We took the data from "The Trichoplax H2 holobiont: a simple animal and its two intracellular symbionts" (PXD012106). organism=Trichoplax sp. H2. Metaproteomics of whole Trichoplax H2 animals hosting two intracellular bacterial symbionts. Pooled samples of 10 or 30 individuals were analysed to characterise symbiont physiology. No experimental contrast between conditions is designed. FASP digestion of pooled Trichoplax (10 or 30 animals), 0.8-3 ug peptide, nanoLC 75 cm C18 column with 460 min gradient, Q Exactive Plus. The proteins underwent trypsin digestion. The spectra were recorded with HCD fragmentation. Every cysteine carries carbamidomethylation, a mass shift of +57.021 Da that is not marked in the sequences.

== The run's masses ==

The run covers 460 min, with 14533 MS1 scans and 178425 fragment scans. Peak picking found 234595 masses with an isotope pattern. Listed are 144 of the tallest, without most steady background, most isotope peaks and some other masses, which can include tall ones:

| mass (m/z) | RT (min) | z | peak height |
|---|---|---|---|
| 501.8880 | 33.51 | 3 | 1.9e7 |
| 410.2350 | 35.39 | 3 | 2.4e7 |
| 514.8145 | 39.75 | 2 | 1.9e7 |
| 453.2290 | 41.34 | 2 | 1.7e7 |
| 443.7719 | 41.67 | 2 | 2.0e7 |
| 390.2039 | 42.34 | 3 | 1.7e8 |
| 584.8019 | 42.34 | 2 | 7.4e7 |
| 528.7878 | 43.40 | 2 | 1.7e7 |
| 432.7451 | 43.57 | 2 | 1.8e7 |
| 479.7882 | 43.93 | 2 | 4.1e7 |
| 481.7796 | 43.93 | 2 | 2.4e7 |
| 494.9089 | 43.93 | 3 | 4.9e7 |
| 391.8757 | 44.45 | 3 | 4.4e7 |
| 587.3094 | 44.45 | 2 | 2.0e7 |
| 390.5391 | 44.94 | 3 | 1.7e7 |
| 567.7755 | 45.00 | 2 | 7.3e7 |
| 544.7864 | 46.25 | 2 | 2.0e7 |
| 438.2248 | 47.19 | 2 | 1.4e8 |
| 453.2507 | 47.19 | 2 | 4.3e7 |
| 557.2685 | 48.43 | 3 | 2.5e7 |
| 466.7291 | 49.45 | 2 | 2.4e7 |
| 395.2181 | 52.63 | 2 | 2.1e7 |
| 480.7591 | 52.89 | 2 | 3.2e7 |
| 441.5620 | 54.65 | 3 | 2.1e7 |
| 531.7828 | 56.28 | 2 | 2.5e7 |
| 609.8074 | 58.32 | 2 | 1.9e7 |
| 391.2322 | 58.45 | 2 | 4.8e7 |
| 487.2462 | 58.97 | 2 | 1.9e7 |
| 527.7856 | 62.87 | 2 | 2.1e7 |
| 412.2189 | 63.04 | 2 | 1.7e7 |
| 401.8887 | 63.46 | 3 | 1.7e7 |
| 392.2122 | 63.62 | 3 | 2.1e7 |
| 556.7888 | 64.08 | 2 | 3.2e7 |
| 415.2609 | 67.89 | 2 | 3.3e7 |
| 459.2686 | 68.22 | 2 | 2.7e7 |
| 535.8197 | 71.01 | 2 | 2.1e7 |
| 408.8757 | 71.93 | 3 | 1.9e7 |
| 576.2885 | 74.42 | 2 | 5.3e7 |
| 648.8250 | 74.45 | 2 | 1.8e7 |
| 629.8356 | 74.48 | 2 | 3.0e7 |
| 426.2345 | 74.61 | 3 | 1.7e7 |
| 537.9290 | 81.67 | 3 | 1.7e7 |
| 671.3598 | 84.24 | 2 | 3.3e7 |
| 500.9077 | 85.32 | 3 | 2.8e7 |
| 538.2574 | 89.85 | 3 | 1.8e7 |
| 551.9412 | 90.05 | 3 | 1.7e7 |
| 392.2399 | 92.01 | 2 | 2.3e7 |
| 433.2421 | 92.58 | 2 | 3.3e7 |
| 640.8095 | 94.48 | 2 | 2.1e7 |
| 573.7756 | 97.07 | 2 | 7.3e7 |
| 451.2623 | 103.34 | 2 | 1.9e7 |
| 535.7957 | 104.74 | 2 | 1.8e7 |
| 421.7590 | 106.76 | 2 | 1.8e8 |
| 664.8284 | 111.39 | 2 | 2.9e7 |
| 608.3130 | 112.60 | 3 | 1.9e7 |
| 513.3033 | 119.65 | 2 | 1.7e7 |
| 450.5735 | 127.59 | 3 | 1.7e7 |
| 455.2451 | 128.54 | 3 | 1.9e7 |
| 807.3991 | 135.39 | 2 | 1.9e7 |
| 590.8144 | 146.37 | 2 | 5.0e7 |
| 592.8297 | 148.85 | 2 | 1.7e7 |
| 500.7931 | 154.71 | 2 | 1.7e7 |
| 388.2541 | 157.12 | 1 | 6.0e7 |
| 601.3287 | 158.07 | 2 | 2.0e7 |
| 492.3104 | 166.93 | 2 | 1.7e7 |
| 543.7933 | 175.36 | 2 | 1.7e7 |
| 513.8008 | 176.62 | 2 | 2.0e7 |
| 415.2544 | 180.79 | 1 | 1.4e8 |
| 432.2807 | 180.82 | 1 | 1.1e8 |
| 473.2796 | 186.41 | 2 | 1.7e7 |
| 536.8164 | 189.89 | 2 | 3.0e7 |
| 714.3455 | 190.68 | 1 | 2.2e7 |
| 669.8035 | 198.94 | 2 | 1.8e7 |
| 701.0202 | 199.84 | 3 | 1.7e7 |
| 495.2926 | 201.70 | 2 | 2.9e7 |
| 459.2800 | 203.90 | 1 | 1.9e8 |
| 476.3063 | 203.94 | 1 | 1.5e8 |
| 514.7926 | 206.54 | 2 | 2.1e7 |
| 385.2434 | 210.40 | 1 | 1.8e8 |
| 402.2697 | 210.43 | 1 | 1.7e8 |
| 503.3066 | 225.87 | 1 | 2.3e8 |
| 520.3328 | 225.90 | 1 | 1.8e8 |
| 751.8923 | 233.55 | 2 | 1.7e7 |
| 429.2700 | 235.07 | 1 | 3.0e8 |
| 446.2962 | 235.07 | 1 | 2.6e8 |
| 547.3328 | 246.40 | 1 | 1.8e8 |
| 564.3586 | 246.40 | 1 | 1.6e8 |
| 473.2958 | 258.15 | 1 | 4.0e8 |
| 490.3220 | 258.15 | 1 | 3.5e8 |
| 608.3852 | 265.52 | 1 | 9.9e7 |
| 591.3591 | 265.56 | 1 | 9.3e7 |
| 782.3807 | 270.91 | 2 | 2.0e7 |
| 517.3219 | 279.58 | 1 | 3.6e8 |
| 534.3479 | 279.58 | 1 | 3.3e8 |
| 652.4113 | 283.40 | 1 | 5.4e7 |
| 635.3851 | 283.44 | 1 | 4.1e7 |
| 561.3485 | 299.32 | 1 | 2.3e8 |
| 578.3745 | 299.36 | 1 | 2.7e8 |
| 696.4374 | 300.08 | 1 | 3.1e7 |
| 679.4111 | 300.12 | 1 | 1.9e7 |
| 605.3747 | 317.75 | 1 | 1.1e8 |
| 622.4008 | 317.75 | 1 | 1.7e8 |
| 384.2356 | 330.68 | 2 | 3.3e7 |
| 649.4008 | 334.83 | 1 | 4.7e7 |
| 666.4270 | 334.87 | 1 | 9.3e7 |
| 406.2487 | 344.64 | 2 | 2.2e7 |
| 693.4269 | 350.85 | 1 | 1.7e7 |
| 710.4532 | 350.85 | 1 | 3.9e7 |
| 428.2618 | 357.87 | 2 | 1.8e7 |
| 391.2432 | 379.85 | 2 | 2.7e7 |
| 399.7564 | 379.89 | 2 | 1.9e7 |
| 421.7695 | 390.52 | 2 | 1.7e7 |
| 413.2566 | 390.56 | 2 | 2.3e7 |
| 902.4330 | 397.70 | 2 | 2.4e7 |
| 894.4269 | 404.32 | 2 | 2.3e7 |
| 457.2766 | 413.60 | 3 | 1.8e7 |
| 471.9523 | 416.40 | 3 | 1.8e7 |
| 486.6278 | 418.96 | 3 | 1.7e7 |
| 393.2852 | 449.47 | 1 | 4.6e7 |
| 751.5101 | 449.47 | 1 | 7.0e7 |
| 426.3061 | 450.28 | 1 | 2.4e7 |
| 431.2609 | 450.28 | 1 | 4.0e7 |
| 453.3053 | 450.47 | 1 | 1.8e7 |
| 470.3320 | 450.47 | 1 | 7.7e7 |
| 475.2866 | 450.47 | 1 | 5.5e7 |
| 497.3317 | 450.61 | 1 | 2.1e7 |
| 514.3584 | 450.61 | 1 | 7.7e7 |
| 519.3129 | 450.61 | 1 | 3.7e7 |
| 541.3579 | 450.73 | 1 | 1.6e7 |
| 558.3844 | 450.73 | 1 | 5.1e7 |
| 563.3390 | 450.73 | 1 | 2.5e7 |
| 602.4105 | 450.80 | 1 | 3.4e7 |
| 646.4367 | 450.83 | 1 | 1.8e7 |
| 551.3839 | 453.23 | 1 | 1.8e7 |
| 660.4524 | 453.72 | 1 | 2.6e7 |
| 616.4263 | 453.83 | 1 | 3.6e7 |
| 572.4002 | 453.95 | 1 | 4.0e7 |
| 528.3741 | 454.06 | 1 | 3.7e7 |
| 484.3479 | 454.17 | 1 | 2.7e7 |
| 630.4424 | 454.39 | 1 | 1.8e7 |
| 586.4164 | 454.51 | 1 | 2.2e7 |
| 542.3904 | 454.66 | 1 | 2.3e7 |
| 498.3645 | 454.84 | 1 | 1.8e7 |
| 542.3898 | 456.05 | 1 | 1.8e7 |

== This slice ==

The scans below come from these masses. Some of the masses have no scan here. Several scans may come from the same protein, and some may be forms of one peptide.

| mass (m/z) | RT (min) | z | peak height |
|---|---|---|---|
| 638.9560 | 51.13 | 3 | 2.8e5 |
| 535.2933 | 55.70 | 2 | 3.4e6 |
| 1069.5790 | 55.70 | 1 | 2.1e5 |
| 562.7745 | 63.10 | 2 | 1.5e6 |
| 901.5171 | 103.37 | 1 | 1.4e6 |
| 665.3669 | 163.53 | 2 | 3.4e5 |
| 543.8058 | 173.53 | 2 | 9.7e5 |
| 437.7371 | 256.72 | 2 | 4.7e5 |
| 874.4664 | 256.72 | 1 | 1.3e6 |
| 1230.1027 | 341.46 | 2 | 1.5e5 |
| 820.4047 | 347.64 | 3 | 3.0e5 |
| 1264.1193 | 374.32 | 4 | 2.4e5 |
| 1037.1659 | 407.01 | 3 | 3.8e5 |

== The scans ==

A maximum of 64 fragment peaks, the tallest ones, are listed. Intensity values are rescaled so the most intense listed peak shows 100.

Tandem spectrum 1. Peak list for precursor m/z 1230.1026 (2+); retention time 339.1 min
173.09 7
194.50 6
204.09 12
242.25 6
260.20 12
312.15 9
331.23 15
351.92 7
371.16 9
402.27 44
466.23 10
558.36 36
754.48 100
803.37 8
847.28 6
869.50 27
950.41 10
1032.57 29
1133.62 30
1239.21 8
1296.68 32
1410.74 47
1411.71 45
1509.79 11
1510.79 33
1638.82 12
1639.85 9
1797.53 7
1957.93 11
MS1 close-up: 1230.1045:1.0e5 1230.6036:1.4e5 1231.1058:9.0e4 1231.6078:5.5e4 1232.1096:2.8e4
Proposed peptide: ATESLGDFEVNYTYDPVGVAALK
Probability: 99%
Protein: Lipoxygenase domain-containing protein (TRIADDRAFT_63720, B3RR87, Trichoplax adhaerens)
Fragment ions: y2+ 260.20, y3+ 331.23, y4+ 402.27, y6+ 558.36, y8+ 754.48, y9+ 869.50, y10+ 1032.57, y11+ 1133.62, y12+ 1296.68, y13+ 1410.74, y14+ 1509.79, y15+ 1638.82, y18+ 1957.93, b2+ 173.09, b9+ 950.41, b4-H2O+ 371.16, b8-H2O+ 803.37, internal-DPV 312.15

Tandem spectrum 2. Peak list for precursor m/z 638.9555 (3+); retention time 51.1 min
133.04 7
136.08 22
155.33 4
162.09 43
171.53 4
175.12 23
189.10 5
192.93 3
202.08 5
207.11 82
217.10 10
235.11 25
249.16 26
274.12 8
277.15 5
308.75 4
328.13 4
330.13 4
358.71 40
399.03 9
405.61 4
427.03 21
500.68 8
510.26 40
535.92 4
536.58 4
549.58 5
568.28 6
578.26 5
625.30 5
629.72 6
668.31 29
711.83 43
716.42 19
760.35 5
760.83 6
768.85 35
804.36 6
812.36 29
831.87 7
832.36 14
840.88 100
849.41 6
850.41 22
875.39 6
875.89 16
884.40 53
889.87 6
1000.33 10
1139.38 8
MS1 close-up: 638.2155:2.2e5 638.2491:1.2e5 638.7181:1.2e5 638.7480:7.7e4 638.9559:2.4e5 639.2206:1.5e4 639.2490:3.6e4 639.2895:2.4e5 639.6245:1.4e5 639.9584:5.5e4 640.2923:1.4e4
Proposed peptide: unidentified

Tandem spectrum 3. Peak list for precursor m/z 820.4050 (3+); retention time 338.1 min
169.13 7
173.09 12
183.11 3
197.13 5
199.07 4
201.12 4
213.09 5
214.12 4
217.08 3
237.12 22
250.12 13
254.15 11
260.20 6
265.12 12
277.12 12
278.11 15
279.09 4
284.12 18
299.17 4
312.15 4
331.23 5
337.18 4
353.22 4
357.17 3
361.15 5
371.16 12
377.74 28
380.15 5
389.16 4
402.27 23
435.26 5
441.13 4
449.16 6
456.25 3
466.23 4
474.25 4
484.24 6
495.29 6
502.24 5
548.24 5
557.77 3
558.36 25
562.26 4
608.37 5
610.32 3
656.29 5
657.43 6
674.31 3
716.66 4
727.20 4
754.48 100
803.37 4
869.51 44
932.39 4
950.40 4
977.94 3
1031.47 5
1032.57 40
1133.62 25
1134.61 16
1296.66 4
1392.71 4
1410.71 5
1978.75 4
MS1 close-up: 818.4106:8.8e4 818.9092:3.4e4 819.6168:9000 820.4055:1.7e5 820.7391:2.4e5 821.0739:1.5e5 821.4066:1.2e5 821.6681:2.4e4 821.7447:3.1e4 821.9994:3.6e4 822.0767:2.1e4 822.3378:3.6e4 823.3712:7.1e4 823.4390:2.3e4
Same neutral mass as scan 1, at another charge. The peaks in common include that scan's y4+, y6+, y8+, y9+, y10+, y11+, y12+ and y13+.
Proposed peptide: ATESLGDFEVNYTYDPVGVAALK
Probability: 99%
Protein: Lipoxygenase domain-containing protein (TRIADDRAFT_63720, B3RR87, Trichoplax adhaerens)
Fragment ions: y2+ 260.20, y3+ 331.23, y4+ 402.27, y6+ 558.36, y7+ 657.43, y8+ 754.48, y8++ 377.74, y9+ 869.51, y9++ 435.26, y10+ 1032.57, y11+ 1133.62, y12+ 1296.66, y13+ 1410.71, b2+ 173.09, b4+ 389.16, b9+ 950.40, y13-H2O+ 1392.71, b3-H2O+ 284.12, b4-H2O+ 371.16, b5-H2O+ 484.24, b7-H2O+ 656.29, b8-H2O+ 803.37, b9-H2O+ 932.39, b10-H2O+ 1031.47, internal-PV-CO 169.13, internal-SL-H2O 183.11, internal-PV 197.13, internal-ES-H2O 199.07, internal-SL 201.12, internal-DP 213.09, internal-VN 214.12, internal-ES 217.08, internal-YT-CO 237.12, internal-NY-CO 250.12, internal-PVG 254.15, internal-YT 265.12, internal-FE 277.12, internal-NY 278.11, internal-YD 279.09, internal-GVAA 299.17, internal-PVGV 353.22, internal-GDFE 449.16, internal-PVGVAA 495.29

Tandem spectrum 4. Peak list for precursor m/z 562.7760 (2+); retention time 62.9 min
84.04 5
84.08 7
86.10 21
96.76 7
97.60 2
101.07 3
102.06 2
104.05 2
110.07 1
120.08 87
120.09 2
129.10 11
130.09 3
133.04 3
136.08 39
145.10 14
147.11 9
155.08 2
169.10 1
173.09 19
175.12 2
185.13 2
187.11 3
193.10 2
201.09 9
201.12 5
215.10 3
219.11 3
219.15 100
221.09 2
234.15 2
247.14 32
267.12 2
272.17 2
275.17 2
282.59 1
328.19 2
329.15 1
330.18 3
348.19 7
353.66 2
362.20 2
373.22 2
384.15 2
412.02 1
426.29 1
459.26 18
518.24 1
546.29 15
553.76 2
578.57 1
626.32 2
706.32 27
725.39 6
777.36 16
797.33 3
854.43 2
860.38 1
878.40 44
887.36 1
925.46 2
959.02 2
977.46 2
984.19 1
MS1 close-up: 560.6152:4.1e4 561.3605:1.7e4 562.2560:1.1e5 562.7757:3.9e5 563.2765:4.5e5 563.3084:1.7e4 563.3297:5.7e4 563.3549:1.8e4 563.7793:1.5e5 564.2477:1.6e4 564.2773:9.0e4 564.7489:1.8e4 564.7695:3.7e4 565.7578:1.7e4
Proposed peptide: FVTACSPSGAK
Probability: 99%
Protein: Ectonucleoside triphosphate diphosphohydrolase 5 (TRIADDRAFT_61888, B3SC91, Trichoplax adhaerens)
Fragment ions: y1+ 147.11, y3+ 275.17, y4+ 362.20, y5+ 459.26, y6+ 546.29, y7+ 706.32, y7++ 353.66, y8+ 777.36, y9+ 878.40, y10+ 977.46, b2+ 247.14, b3+ 348.19, y1-H2O+ 129.10, y1-NH3+ 130.09, y2-NH3+ 201.12, y9-H2O+ 860.38, b3-H2O+ 330.18, a2+ 219.15, internal-TA-CO 145.10, internal-TA-H2O 155.08, internal-TA 173.09, internal-SPSG 329.15, K-NH3 immonium 84.08, F immonium 120.08, C(cam) immonium 133.04

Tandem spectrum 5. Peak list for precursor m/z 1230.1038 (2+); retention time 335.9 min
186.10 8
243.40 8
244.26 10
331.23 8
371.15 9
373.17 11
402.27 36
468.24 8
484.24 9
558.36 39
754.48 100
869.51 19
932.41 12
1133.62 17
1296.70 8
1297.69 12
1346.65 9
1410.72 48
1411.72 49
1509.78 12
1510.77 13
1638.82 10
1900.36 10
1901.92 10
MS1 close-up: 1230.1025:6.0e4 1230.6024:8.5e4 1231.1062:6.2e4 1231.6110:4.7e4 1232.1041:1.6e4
The same neutral mass as scan 3, at another charge, but 2 min earlier. Recurring here: scan 3's y3+, y4+, y6+, y8+, y9+, y11+ and y13+.
Proposed peptide: ATESLGDFEVNYTYDPVGVAALK
Probability: 90%
Protein: Lipoxygenase domain-containing protein (TRIADDRAFT_63720, B3RR87, Trichoplax adhaerens)
Fragment ions: y3+ 331.23, y4+ 402.27, y6+ 558.36, y8+ 754.48, y9+ 869.51, y11+ 1133.62, y12+ 1296.70, y13+ 1410.72, y14+ 1509.78, y15+ 1638.82, b4-H2O+ 371.15, b5-H2O+ 484.24, b9-H2O+ 932.41, internal-SLGD 373.17, y12+ 13C 1297.69, y13+ 13C 1411.72

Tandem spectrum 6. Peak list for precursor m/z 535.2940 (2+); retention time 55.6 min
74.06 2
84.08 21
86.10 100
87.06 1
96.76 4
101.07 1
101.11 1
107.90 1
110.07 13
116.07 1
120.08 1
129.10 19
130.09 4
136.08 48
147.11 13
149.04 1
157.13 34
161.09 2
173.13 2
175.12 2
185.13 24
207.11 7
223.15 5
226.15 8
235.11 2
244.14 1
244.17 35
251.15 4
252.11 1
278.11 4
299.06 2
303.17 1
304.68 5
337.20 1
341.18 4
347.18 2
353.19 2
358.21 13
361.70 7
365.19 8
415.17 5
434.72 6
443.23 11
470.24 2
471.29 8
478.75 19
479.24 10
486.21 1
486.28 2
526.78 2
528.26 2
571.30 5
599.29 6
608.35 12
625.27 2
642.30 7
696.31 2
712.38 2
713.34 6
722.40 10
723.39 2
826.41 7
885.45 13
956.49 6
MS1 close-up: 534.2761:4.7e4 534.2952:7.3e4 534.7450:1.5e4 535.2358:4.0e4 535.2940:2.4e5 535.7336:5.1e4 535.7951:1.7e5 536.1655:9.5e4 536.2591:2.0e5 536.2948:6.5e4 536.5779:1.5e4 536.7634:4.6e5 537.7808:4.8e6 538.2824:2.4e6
Proposed peptide: IAYNHLNPK
Probability: 99%
Protein: Lipoxygenase domain-containing protein (TRIADDRAFT_63720, B3RR87, Trichoplax adhaerens)
Fragment ions: y1+ 147.11, y2+ 244.17, y3+ 358.21, y4+ 471.29, y5+ 608.35, y5++ 304.68, y6+ 722.40, y6++ 361.70, y7+ 885.45, y7++ 443.23, y8+ 956.49, y8++ 478.75, b2+ 185.13, b5+ 599.29, b6+ 712.38, b7+ 826.41, y1-H2O+ 129.10, y1-NH3+ 130.09, y2-H2O+ 226.15, y3-NH3+ 341.18, y6-NH3++ 353.19, y7-NH3++ 434.72, y8-NH3++ 470.24, a2+ 157.13, a5+ 571.30, p-NH3++ 526.78, internal-AY-CO 207.11, internal-HL-CO 223.15, internal-AY 235.11, internal-HL 251.15, internal-NH 252.11, internal-YN 278.11, internal-NHL 365.19, internal-YNH 415.17, internal-YNHL 528.26, K-NH3 immonium 84.08, L/I immonium 86.10, N immonium 87.06, K immonium 101.11, H immonium 110.07, Y immonium 136.08

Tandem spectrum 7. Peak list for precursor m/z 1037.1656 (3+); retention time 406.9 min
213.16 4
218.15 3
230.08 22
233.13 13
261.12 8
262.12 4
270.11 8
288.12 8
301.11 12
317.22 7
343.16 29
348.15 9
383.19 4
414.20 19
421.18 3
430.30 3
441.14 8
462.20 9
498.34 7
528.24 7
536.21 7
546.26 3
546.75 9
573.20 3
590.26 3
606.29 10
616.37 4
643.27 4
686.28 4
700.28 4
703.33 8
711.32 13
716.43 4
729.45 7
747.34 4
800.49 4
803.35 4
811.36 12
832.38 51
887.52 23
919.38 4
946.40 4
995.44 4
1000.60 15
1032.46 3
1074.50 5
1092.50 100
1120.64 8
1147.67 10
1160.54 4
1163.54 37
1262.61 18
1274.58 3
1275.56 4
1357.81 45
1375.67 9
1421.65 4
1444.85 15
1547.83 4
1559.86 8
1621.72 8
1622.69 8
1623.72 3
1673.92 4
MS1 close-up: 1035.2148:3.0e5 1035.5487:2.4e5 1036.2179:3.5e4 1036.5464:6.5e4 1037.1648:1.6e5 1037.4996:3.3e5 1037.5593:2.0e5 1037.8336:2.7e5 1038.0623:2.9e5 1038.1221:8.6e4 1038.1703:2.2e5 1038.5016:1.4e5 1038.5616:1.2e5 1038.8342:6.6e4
Proposed peptide: NDIANDFELQNFAEILVAPYPEGCEIK
Probability: 99%
Protein: Lipoxygenase domain-containing protein (TRIADDRAFT_63720, B3RR87, Trichoplax adhaerens)
Fragment ions: y5+ 606.29, y7+ 832.38, y8+ 995.44, y9+ 1092.50, y9++ 546.75, y10+ 1163.54, y11+ 1262.61, y12+ 1375.67, b2+ 230.08, b3+ 343.16, b4+ 414.20, b5+ 528.24, b6+ 643.27, b8+ 919.38, b9+ 1032.46, b10+ 1160.54, b11+ 1274.58, b12+ 1421.65, b14+ 1621.72, y9-H2O+ 1074.50, internal-LV 213.16, internal-PY-CO 233.13, internal-PY 261.12, internal-NF 262.12, internal-AND 301.11, internal-FAE 348.15, internal-NFAE 462.20, internal-PEGCE 573.20, internal-PEGCEI 686.28
Probable second peptide in the scan: AESLNDSPLFISALADIVAK/2 at m/z 1037.56, with y2+ 218.15, b3+ 288.12, y3+ 317.22, y4+ 430.30, y6+ 616.37, y7+ 729.45, y8+ 800.49, y9+ 887.52, y10+ 1000.60, y11+ 1147.67, y13+ 1357.81, y14+ 1444.85, y15+ 1559.86, y16+ 1673.92

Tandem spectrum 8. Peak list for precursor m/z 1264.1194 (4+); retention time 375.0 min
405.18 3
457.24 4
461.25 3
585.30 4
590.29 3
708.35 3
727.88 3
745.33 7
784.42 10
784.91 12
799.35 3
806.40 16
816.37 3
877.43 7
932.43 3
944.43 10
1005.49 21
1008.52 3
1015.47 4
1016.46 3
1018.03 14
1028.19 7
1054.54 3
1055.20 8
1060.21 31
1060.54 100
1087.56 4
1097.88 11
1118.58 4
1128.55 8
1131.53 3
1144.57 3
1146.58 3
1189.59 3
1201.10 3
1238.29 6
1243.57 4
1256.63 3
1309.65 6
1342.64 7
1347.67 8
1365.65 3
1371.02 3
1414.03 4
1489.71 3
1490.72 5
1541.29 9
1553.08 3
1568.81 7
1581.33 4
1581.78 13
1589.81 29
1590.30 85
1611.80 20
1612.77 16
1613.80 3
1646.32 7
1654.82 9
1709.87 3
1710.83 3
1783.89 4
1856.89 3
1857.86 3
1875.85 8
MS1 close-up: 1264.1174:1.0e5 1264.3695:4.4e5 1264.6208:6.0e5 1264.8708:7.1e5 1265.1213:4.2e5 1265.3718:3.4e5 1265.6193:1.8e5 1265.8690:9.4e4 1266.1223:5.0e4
Proposed peptide: unknown

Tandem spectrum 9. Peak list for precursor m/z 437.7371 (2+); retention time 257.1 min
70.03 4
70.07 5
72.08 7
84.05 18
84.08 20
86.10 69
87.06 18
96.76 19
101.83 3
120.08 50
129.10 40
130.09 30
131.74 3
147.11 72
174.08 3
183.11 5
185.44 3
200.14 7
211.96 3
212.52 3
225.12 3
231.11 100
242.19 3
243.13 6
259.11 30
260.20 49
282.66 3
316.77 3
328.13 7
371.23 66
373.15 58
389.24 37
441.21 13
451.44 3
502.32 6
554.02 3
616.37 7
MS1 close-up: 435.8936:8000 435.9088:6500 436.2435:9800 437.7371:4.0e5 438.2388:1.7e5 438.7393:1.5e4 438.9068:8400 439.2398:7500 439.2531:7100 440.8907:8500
Proposed peptide: (pyro)-QFNIELK
Probability: 99%
Protein: Lipoxygenase domain-containing protein (TRIADDRAFT_63720, B3RR87, Trichoplax adhaerens)
Fragment ions: y1+ 147.11, y2+ 260.20, y3+ 389.24, y4+ 502.32, y5+ 616.37, b2+ 259.11, b3+ 373.15, y1-H2O+ 129.10, y1-NH3+ 130.09, y2-H2O+ 242.19, y3-H2O+ 371.23, a1+ 84.05, a2+ 231.11, internal-IE-H2O 225.12, internal-IE 243.13, K-NH3 immonium 84.08, L/I immonium 86.10, N immonium 87.06, F immonium 120.08

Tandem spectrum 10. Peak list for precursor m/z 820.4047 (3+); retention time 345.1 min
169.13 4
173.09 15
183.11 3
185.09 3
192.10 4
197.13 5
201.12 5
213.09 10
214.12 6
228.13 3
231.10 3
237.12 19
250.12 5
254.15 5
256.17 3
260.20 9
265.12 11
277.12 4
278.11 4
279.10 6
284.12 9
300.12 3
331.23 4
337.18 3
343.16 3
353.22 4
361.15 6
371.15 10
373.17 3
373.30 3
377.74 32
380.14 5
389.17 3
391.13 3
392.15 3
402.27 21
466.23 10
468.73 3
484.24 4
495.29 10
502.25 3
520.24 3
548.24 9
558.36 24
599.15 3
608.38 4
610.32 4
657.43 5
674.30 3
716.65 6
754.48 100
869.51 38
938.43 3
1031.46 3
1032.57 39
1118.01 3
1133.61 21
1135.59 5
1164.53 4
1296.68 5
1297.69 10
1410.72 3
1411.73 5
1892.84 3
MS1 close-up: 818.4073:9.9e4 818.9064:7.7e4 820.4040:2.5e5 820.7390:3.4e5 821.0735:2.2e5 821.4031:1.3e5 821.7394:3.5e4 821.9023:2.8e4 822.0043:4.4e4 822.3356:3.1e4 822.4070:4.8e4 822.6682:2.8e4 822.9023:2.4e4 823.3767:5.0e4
The same neutral mass as scan 5, in a different charge state, but 9 min later. The peaks in common include that scan's y3+, y4+, y6+, y8+, y9+, y11+, y12+ and y13+.
Proposed peptide: ATESLGDFEVNYTYDPVGVAALK
Probability: 99%
Protein: Lipoxygenase domain-containing protein (TRIADDRAFT_63720, B3RR87, Trichoplax adhaerens)
Fragment ions: y2+ 260.20, y3+ 331.23, y4+ 402.27, y6+ 558.36, y7+ 657.43, y8+ 754.48, y8++ 377.74, y9+ 869.51, y10+ 1032.57, y11+ 1133.61, y12+ 1296.68, y13+ 1410.72, b2+ 173.09, b4+ 389.17, b5+ 502.25, b7+ 674.30, b3-H2O+ 284.12, b4-H2O+ 371.15, b5-H2O+ 484.24, b10-H2O+ 1031.46, internal-PV-CO 169.13, internal-SL-H2O 183.11, internal-DP-CO 185.09, internal-PV 197.13, internal-SL 201.12, internal-DP 213.09, internal-VN 214.12, internal-GVA 228.13, internal-TE 231.10, internal-YT-CO 237.12, internal-NY-CO 250.12, internal-PVG 254.15, internal-YT 265.12, internal-FE 277.12, internal-NY 278.11, internal-YD 279.10, internal-EVN 343.16, internal-PVGV 353.22, internal-SLGD 373.17, internal-TYD 380.14, internal-DFE 392.15, internal-PVGVAA 495.29

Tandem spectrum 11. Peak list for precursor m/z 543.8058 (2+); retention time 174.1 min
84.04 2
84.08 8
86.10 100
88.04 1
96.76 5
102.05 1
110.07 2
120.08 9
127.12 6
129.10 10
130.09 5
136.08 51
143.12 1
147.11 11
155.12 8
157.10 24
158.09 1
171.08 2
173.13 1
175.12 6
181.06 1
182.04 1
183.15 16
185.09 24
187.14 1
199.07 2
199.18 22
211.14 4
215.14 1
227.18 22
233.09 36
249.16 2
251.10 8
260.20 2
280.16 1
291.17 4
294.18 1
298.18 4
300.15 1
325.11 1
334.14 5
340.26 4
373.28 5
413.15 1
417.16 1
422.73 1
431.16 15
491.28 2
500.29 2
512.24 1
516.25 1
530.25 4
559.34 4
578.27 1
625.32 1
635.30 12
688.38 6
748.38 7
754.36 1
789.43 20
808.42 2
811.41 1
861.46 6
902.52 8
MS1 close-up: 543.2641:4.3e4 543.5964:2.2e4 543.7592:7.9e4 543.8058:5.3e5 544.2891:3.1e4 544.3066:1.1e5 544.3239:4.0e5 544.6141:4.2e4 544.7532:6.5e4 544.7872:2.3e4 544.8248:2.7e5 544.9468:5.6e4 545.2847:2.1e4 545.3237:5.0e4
Proposed peptide: SPITEADLLK
Probability: 99%
Protein: Lipoxygenase domain-containing protein (TRIADDRAFT_63720, B3RR87, Trichoplax adhaerens)
Fragment ions: y1+ 147.11, y2+ 260.20, y3+ 373.28, y5+ 559.34, y6+ 688.38, y7+ 789.43, y8+ 902.52, y9++ 500.29, b2+ 185.09, b3+ 298.18, y1-H2O+ 129.10, y1-NH3+ 130.09, y9-H2O++ 491.28, b3-H2O+ 280.16, a2+ 157.10, internal-PI-CO 183.15, internal-IT-CO 187.14, internal-LL-CO 199.18, internal-PI 211.14, internal-IT 215.14, internal-LL 227.18, internal-ADL 300.15, internal-TEAD 417.16, E-H2O immonium 84.04, K-NH3 immonium 84.08, L/I immonium 86.10, D immonium 88.04, E immonium 102.05

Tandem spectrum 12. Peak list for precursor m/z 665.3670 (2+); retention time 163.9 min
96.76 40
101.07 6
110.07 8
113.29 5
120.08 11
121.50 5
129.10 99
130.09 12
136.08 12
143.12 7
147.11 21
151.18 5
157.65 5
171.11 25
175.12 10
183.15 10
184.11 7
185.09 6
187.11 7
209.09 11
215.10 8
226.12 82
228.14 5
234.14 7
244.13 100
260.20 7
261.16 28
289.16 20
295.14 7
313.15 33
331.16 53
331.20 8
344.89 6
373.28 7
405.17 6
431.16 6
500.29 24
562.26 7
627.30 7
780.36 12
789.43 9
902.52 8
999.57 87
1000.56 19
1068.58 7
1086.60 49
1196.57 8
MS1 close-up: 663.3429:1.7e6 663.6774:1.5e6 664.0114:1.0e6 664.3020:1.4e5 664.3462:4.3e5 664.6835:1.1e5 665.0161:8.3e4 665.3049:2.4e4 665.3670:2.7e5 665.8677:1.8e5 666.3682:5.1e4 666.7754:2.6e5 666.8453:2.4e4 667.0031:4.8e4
Compared with scan 11, the neutral mass is about 243.12 Da heavier. Recurring here: that scan's y1+, y2+, y3+, y7+, y8+ and y9++.
Proposed peptide: DKSPITEADLLK
Probability: 99%
Protein: Lipoxygenase domain-containing protein (TRIADDRAFT_63720, B3RR87, Trichoplax adhaerens)
Fragment ions: y1+ 147.11, y2+ 260.20, y3+ 373.28, y7+ 789.43, y8+ 902.52, y9+ 999.57, y9++ 500.29, y10+ 1086.60, b2+ 244.13, b3+ 331.16, y1-H2O+ 129.10, y1-NH3+ 130.09, y10-H2O+ 1068.58, b2-H2O+ 226.12, b3-H2O+ 313.15, internal-SP 185.09, internal-PITEAD 627.30

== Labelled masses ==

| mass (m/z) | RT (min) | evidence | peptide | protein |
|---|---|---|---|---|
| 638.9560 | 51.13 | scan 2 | not assigned | - |
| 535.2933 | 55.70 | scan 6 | IAYNHLNPK | Lipoxygenase domain-containing protein (B3RR87) |
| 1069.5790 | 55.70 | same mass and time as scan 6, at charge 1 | IAYNHLNPK | Lipoxygenase domain-containing protein (B3RR87) |
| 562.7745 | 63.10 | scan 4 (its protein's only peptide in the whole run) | FVTACSPSGAK | Ectonucleoside triphosphate diphosphohydrolase 5 (B3SC91) (rests on one peptide) |
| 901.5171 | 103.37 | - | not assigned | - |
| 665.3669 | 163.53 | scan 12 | DKSPITEADLLK | Lipoxygenase domain-containing protein (B3RR87) |
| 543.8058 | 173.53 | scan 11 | SPITEADLLK | Lipoxygenase domain-containing protein (B3RR87) |
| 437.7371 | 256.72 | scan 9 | (pyro)-QFNIELK | Lipoxygenase domain-containing protein (B3RR87) |
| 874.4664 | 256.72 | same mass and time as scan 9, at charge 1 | (pyro)-QFNIELK | Lipoxygenase domain-containing protein (B3RR87) |
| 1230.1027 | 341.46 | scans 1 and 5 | ATESLGDFEVNYTYDPVGVAALK | Lipoxygenase domain-containing protein (B3RR87) |
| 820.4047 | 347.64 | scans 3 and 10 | ATESLGDFEVNYTYDPVGVAALK | Lipoxygenase domain-containing protein (B3RR87) |
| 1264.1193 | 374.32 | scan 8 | not assigned | - |
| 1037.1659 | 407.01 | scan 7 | NDIANDFELQNFAEILVAPYPEGCEIK | Lipoxygenase domain-containing protein (B3RR87) |

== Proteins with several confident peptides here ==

- Scans 1, 3, 5, 6, 7, 9, 10, 11 and 12: 6 peptides of Lipoxygenase domain-containing protein (TRIADDRAFT_63720, B3RR87, Trichoplax adhaerens). These scans cover residues 495-521, 578-589, 600-629 and 644-652 of its 660 residues.